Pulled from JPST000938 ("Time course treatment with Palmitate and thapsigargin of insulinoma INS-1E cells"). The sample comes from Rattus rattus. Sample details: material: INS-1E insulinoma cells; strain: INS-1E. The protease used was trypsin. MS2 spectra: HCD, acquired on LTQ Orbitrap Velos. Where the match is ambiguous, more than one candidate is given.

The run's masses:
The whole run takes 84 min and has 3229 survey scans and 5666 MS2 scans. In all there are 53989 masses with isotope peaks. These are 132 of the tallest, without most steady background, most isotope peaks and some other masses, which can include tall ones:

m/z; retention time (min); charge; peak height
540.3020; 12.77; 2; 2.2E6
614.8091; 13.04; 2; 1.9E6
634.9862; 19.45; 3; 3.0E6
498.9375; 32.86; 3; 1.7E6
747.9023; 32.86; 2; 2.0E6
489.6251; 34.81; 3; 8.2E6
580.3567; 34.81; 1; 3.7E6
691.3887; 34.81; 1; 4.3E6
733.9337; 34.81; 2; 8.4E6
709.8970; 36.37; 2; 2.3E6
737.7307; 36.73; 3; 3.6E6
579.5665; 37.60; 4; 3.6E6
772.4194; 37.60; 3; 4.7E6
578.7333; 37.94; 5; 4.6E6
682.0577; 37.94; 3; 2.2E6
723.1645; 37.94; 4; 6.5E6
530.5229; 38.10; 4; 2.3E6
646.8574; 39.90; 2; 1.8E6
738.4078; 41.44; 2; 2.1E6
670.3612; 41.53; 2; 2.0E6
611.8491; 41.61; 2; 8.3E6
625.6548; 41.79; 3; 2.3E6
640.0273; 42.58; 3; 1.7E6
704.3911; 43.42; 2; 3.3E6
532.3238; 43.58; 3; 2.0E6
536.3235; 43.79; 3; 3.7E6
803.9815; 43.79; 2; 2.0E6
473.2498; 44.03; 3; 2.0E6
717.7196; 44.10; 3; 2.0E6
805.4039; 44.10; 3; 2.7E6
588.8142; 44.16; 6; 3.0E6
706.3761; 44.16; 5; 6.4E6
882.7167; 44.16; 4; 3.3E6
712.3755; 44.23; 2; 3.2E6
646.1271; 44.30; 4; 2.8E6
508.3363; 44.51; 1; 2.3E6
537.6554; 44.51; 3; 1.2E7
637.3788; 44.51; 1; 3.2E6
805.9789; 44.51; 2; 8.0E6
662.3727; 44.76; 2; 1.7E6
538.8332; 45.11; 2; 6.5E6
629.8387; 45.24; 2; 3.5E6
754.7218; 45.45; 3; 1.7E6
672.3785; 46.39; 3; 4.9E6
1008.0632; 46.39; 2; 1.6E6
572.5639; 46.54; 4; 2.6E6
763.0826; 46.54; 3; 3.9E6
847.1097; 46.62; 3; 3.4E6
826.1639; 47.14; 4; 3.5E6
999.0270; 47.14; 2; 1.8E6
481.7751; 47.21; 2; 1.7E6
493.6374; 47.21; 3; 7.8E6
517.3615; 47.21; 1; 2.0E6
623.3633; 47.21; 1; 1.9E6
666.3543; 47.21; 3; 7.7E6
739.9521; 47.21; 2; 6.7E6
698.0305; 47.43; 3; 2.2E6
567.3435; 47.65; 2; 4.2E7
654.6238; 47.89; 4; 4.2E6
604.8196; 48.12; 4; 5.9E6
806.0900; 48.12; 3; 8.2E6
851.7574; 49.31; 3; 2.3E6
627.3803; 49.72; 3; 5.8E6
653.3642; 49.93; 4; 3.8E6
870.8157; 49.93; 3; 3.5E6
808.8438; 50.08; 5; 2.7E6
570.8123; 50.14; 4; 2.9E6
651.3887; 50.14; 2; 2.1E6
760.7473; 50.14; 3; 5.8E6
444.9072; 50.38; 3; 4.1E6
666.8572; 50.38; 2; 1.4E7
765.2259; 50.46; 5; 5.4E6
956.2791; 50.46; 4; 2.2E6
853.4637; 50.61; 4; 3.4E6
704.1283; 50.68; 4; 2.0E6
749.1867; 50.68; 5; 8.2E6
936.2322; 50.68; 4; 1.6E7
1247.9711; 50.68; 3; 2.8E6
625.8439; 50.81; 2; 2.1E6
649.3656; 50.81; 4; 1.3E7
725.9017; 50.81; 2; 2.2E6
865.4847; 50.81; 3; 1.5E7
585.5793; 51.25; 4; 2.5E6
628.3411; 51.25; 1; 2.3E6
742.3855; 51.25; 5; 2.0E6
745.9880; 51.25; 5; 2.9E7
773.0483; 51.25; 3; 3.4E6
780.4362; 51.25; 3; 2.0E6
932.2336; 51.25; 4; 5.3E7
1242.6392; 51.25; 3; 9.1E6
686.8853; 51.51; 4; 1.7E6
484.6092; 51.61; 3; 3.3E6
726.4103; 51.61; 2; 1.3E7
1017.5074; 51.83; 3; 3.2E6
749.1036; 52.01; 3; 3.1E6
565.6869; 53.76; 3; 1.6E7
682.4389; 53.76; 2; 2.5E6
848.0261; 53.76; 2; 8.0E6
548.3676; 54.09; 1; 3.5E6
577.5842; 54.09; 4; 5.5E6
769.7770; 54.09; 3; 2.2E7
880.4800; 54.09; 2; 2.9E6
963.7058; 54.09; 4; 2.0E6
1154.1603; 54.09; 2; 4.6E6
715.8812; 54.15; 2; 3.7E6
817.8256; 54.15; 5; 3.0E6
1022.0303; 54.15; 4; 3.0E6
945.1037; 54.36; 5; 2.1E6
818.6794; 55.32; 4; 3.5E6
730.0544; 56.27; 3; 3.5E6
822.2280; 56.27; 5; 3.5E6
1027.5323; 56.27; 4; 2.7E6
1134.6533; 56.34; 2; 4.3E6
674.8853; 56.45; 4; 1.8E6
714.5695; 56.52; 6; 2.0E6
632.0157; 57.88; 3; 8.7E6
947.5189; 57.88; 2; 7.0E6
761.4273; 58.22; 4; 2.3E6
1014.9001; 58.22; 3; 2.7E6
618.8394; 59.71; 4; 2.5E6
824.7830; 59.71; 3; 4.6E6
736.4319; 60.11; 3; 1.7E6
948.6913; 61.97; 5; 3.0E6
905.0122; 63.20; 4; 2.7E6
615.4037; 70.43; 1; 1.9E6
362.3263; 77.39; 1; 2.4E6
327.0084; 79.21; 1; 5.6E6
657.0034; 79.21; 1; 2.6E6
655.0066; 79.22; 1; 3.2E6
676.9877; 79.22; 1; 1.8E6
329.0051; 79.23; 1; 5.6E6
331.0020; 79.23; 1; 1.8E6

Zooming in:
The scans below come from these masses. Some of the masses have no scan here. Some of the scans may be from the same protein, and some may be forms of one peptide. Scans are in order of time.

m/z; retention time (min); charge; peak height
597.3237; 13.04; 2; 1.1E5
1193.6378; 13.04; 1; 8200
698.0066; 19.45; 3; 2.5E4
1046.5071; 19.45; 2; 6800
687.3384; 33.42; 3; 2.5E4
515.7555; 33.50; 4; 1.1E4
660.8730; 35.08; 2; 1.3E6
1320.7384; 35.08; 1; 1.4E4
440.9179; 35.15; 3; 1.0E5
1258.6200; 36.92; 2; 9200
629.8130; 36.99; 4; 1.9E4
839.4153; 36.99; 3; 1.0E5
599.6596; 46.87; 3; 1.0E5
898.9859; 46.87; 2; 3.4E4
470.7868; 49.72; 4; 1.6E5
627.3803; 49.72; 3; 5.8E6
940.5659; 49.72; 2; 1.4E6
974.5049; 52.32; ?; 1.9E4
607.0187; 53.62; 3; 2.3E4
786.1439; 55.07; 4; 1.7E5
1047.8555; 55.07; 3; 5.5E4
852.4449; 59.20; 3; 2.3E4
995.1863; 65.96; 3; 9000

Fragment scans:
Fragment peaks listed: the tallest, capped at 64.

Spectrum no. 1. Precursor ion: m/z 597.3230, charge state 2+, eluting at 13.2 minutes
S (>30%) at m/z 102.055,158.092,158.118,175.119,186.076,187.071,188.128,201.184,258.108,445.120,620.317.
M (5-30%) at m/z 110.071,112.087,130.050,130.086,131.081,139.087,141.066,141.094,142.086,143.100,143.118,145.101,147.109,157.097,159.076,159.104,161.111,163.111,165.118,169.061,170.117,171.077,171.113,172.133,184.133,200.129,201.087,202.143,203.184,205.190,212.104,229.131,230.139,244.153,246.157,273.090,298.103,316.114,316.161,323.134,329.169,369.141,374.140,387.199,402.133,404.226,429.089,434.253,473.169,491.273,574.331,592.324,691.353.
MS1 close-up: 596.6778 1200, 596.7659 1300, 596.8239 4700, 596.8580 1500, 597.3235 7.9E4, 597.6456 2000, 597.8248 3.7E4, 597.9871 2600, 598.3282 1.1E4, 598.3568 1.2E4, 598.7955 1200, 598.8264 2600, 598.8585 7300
Top hit: (itraq8)-EGEAVASAR - confident
Ions assigned: imm. E at 102.06; imm. R-NH3 at 112.09; y1-NH3 at 158.09; y1 at 175.12; y2-NH3 at 229.13; y2 at 246.16; int(GEA) at 258.11; y3-NH3 at 316.16; y4-NH3 at 387.20; y4 at 404.23; b1 at 434.25; b2 at 491.27; y6 at 574.33; a3 at 592.32; b3 at 620.32; b4 at 691.35

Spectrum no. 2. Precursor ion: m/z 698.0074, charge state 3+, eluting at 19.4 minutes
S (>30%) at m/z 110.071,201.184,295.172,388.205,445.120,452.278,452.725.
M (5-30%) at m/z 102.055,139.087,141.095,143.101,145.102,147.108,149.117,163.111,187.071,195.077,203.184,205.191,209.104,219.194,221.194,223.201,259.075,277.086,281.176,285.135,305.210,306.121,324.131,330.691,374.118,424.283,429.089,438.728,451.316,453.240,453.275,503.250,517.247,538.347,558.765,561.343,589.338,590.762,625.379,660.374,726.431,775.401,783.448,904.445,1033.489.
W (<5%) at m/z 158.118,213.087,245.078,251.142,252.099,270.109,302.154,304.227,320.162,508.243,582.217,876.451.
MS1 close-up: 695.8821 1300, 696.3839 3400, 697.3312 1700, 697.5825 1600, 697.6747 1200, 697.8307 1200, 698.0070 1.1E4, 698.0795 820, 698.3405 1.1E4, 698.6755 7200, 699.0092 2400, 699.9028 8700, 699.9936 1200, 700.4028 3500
Top hit: (itraq8)-FHADEEM(ox)EGTSSK(itraq8) - confident
Ions assigned: imm. E at 102.06; imm. H at 110.07; int(AD) at 187.07; int(HA) at 209.10; int(DE) at 245.08; int(EM(ox)-H2O) at 259.08; int(EM(ox)) at 277.09; b2++ at 295.17; whole tag at 305.21; int(HAD) at 324.13; b3++ at 330.69; int(DEE) at 374.12; b4++ at 388.21; a1 at 424.28; y1 at 451.32; b1 at 452.28; b5++ at 452.73; b1 isotope at 453.28; b6-H2O++ at 508.24; b6++ at 517.25; y2 at 538.35; a2 at 561.34; b2 at 589.34; b7++ at 590.76; y3 at 625.38; b3 at 660.37; y4 at 726.43; b4 at 775.40; y5 at 783.45; a5 at 876.45; b5 at 904.45; b6 at 1033.49

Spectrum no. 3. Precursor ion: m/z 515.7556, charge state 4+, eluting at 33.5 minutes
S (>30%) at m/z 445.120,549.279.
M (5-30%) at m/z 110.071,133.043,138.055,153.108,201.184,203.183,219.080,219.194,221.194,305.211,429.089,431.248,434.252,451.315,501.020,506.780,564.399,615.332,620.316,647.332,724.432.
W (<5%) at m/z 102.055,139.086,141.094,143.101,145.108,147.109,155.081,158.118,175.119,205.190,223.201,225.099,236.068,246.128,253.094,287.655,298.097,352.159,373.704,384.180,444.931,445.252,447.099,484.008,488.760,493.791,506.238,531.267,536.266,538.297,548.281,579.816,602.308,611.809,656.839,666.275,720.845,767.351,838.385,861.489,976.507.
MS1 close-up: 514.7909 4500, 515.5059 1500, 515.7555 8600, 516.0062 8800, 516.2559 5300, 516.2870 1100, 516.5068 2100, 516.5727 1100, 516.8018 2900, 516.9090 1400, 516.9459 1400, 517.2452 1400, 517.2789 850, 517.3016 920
Top hit: (itraq8)-EDAM(ox)AM(ox)VDHC(cam)LK(itraq8) - confident
Ions assigned: imm. E at 102.06; imm. H at 110.07; imm. C(cam) at 133.04; int(AM(ox)) at 219.08; int(DH-CO) at 225.10; int(DH) at 253.09; int(HC(cam)) at 298.10; whole tag at 305.21; int(VDH) at 352.16; y4++ at 431.25; b1 at 434.25; y1 at 451.32; y5++ at 488.76; b2-H2O at 531.27; y6++ at 538.30; b2 at 549.28; y2 at 564.40; y7-CH4SO++ at 579.82; b3-H2O at 602.31; y7++ at 611.81; y8-CH4SO++ at 615.33; b3 at 620.32; y8++ at 647.33; y9++ at 720.85; y3 at 724.43; b4 at 767.35; b5 at 838.39; y4 at 861.49; y5 at 976.51

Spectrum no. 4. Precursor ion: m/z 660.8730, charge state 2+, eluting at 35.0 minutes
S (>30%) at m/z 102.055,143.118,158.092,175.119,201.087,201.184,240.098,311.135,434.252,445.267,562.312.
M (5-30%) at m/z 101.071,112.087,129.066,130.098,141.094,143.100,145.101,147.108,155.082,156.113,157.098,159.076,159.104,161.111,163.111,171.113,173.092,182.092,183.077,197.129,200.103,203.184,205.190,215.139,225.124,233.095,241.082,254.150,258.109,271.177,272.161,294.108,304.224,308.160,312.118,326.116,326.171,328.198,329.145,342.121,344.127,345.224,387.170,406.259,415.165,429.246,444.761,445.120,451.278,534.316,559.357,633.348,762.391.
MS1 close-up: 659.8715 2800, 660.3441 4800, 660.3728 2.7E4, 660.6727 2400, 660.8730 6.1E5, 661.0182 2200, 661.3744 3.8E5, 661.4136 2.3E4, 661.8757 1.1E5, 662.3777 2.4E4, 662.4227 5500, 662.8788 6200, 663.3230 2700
Top hit: (itraq8)-EQAELTGIR - confident
Ions assigned: imm. Q at 101.07; imm. E at 102.06; imm. R-NH3 at 112.09; y1-NH3 at 158.09; y1 at 175.12; int(LTG-H2O) at 254.15; y2-NH3 at 271.18; int(LTG) at 272.16; int(QAE-H2O) at 311.14; y3-NH3 at 328.20; int(QAE) at 329.15; y3 at 345.22; a1 at 406.26; y4-NH3 at 429.25; b1 at 434.25; a2 at 534.32; y5 at 559.36; b2 at 562.31; b3 at 633.35; b4 at 762.39

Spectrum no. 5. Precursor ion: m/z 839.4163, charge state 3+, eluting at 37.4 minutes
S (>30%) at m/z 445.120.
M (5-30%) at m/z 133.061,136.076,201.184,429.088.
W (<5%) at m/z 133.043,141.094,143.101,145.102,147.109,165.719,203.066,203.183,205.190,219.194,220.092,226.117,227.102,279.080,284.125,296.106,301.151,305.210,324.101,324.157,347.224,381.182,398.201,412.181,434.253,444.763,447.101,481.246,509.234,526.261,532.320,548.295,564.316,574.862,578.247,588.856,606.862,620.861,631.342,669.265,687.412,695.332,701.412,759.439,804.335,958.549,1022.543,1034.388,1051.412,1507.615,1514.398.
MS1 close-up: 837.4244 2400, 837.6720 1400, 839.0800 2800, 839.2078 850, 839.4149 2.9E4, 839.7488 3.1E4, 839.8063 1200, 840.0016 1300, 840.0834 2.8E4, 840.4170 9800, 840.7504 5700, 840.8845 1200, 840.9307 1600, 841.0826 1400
Top hit: (itraq8)-ENM(ox)K(itraq8)LPQPPEGQC(cam)YSN - confident
Ions assigned: imm. C(cam) at 133.04; y1 at 133.06; imm. Y at 136.08; y2-NH3 at 203.07; y2 at 220.09; whole tag at 305.21; b1 at 434.25; b2 at 548.30; b4++ at 564.32; b5++ at 620.86; b3-CH4SO at 631.34; b3 at 695.33; y9-NH3 at 1034.39; y9 at 1051.41

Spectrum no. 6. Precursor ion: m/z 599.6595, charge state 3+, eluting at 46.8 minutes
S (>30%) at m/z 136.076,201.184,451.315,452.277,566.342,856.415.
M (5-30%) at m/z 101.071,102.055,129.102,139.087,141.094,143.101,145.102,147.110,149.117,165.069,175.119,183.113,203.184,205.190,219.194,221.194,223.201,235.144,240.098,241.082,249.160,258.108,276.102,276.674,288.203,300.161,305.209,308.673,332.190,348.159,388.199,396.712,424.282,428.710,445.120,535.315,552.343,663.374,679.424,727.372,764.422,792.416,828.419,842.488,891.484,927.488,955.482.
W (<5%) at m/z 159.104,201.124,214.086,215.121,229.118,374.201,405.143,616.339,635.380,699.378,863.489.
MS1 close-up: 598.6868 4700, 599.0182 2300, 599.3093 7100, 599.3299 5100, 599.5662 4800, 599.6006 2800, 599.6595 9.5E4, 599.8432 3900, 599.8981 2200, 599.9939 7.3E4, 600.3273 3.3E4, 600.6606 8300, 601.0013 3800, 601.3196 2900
Top hit: (itraq8)-FM(ox)QEVYLDK(itraq8) - confident
Ions assigned: imm. Q at 101.07; imm. E at 102.06; imm. Y at 136.08; int(EV-CO) at 201.12; int(EV) at 229.12; int(QE-H2O) at 240.10; int(QE) at 258.11; int(M(ox)Q) at 276.10; whole tag at 305.21; int(M(ox)QE) at 405.14; a1 at 424.28; y1 at 451.32; b1 at 452.28; b2-CH4SO at 535.32; y2 at 566.34; b3-CH4SO at 663.37; y3 at 679.42; a3 at 699.38; b3 at 727.37; b4-CH4SO at 792.42; a4 at 828.42; y4 at 842.49; b4 at 856.42; b5-CH4SO at 891.48; a5 at 927.49; b5 at 955.48

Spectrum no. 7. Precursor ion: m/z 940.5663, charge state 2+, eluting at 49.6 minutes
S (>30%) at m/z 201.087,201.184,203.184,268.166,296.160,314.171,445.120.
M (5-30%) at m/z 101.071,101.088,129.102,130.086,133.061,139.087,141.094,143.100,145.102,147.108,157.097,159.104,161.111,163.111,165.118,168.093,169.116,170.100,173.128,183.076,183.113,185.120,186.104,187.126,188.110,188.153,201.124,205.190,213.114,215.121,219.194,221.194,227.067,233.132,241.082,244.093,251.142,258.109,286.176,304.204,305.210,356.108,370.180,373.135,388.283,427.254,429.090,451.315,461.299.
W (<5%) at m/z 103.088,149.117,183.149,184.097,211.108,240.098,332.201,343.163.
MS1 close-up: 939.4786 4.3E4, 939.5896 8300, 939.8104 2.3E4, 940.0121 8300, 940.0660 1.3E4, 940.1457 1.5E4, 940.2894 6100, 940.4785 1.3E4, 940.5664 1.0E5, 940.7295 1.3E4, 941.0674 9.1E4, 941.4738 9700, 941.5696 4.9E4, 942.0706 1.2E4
Top hit: (ac)-ASLLK(itraq8)VDQEVK(itraq8) - fairly confident
Ions assigned: imm. Q at 101.07; b2-H2O at 183.08; b2 at 201.09; a3 at 286.18; b3-H2O at 296.16; whole tag at 305.21; b3 at 314.17; int(VDQ) at 343.16; int(DQE) at 373.14; b4 at 427.25; y1 at 451.32

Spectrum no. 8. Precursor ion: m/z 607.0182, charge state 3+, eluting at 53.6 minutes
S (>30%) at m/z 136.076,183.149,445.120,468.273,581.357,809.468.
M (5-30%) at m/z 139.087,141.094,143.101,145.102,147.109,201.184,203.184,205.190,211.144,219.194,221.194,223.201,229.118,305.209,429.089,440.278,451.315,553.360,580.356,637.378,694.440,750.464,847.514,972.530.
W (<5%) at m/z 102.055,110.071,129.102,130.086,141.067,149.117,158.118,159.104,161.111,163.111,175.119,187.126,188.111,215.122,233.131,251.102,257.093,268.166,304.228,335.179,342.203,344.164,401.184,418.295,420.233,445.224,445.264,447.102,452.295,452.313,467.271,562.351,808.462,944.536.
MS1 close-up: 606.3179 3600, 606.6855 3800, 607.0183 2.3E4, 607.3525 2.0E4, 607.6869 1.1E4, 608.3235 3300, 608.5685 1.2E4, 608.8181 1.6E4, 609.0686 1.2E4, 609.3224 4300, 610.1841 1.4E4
Top hit: (itraq8)-YILDYPLGEK(itraq8) - confident
Ions assigned: imm. E at 102.06; imm. Y at 136.08; int(PL-CO) at 183.15; int(PL) at 211.14; int(LD) at 229.12; int(PLG) at 268.17; whole tag at 305.21; int(ILD) at 342.20; a1 at 440.28; y1 at 451.32; y1 isotope at 452.31; b1 at 468.27; a2 at 553.36; y2-H2O at 562.35; y2 at 580.36; b2 at 581.36; y3 at 637.38; b3 at 694.44; y4 at 750.46; b4 at 809.47; y5 at 847.51; a5 at 944.54; b5 at 972.53

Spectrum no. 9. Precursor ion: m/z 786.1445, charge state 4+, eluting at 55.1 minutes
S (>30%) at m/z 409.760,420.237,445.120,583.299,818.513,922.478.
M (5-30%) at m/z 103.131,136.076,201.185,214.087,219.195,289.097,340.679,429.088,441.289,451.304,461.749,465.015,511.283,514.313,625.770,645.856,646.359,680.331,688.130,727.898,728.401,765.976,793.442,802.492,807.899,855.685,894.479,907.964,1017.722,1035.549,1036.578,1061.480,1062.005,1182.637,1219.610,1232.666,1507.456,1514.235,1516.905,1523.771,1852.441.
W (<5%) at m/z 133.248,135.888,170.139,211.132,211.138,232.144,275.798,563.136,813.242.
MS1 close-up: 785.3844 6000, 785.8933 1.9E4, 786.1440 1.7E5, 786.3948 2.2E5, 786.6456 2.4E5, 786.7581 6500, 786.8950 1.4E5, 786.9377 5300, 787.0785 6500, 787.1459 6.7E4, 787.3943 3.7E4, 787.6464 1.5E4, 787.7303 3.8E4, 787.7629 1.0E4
Top hit: (itraq8)-DYPLELFM(ox)AQC(cam)YGNVSDPGK(itraq8)GR - fairly confident
Ions assigned: imm. Y at 136.08; y2 at 232.14; int(QC(cam)) at 289.10; y5++ at 409.76; b1 at 420.24; b2 at 583.30; y10++ at 645.86; y10++ isotope at 646.36; b4 at 793.44; y5 at 818.51; a5 at 894.48; b5 at 922.48; b6 at 1035.55; b7 at 1182.64

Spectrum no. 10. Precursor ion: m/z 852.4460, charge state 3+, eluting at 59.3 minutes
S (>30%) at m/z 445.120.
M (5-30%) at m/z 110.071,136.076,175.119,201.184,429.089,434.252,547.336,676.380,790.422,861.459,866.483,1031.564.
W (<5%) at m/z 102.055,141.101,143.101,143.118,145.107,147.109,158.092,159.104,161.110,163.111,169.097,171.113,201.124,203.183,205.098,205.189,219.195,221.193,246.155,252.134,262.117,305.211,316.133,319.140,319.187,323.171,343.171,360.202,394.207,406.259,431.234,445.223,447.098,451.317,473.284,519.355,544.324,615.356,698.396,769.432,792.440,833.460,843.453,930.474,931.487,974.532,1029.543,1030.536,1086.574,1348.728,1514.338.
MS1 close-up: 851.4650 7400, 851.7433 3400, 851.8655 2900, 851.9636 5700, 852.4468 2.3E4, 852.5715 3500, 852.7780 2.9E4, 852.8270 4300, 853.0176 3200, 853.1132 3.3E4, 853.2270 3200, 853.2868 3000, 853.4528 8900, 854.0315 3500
Top hit: (itraq8)-ELENALGIGGFGYPAM(ox)AAINAR - fairly confident / (itraq8)-ELENALGIGGFGYP(ox)AMAAINAR - doubtful
Ions assigned, assuming the first: imm. E at 102.06; imm. Y at 136.08; y1-NH3 at 158.09; y1 at 175.12; y2 at 246.16; int(GGF) at 262.12; whole tag at 305.21; int(PAM(ox)) at 316.13; int(GGFG) at 319.14; y3-NH3 at 343.17; y3 at 360.20; a1 at 406.26; b1 at 434.25; y4 at 473.28; y5 at 544.32; b2 at 547.34; y6 at 615.36; b3 at 676.38; y7-CH4SO at 698.40; y8-CH4SO at 769.43; b4 at 790.42; a5 at 833.46; b5-H2O at 843.45; b5 at 861.46; y9-CH4SO at 866.48; y9 at 930.47; y9 isotope at 931.49; b6 at 974.53; y10-CH4SO at 1029.54; y10-CH4SO isotope at 1030.54; b7 at 1031.56; y11-CH4SO at 1086.57

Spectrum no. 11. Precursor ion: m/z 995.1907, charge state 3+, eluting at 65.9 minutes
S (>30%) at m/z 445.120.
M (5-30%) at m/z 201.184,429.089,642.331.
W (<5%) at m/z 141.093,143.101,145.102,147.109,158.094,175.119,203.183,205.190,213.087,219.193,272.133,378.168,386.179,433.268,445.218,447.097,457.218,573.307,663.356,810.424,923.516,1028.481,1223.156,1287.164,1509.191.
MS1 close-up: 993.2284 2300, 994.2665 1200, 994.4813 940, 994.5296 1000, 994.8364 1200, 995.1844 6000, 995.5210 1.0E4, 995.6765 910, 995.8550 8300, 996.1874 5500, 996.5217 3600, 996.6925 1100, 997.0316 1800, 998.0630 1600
Top hit: no reliable match

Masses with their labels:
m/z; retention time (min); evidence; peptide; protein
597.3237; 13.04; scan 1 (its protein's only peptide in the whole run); (itraq8)-EGEAVASAR; Evi5l (rests on one peptide)
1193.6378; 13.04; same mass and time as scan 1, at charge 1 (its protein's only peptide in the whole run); (itraq8)-EGEAVASAR; Evi5l (rests on one peptide)
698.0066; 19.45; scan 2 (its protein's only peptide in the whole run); (itraq8)-FHADEEM(ox)EGTSSK(itraq8); Prex1 (rests on one peptide)
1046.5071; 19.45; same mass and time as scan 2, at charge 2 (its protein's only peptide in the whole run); (itraq8)-FHADEEM(ox)EGTSSK(itraq8); Prex1 (rests on one peptide)
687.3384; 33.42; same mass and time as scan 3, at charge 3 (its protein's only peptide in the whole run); (itraq8)-EDAM(ox)AM(ox)VDHC(cam)LK(itraq8); Matr3 (rests on one peptide)
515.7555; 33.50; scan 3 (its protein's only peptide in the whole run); (itraq8)-EDAM(ox)AM(ox)VDHC(cam)LK(itraq8); Matr3 (rests on one peptide)
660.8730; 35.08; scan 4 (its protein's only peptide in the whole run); (itraq8)-EQAELTGIR; Pgam5 (rests on one peptide)
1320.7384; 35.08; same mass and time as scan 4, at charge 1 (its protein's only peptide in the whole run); (itraq8)-EQAELTGIR; Pgam5 (rests on one peptide)
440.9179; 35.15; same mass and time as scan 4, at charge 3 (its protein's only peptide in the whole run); (itraq8)-EQAELTGIR; Pgam5 (rests on one peptide)
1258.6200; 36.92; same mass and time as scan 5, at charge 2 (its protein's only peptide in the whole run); (itraq8)-ENM(ox)K(itraq8)LPQPPEGQC(cam)YSN; Ube2v1l1 (rests on one peptide)
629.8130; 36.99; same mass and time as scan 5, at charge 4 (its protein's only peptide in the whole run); (itraq8)-ENM(ox)K(itraq8)LPQPPEGQC(cam)YSN; Ube2v1l1 (rests on one peptide)
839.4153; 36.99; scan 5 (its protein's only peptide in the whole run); (itraq8)-ENM(ox)K(itraq8)LPQPPEGQC(cam)YSN; Ube2v1l1 (rests on one peptide)
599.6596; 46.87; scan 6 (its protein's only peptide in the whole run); (itraq8)-FM(ox)QEVYLDK(itraq8); Gnl3l (rests on one peptide)
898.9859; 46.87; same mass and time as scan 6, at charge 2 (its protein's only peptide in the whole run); (itraq8)-FM(ox)QEVYLDK(itraq8); Gnl3l (rests on one peptide)
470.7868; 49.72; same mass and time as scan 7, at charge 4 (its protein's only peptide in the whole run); (ac)-ASLLK(itraq8)VDQEVK(itraq8); Psme3 (rests on one peptide)
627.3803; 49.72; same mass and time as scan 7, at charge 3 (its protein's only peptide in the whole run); (ac)-ASLLK(itraq8)VDQEVK(itraq8); Psme3 (rests on one peptide)
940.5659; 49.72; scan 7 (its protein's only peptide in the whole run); (ac)-ASLLK(itraq8)VDQEVK(itraq8); Psme3 (rests on one peptide)
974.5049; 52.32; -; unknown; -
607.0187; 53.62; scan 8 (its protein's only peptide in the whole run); (itraq8)-YILDYPLGEK(itraq8); Utp20 (rests on one peptide)
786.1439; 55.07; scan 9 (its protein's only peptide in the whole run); (itraq8)-DYPLELFM(ox)AQC(cam)YGNVSDPGK(itraq8)GR; Bckdha (rests on one peptide)
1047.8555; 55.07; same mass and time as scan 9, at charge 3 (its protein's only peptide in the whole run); (itraq8)-DYPLELFM(ox)AQC(cam)YGNVSDPGK(itraq8)GR; Bckdha (rests on one peptide)
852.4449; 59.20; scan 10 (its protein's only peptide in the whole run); (itraq8)-ELENALGIGGFGYPAM(ox)AAINAR (site uncertain); Pdia6 (rests on one peptide)
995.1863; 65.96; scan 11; unknown; -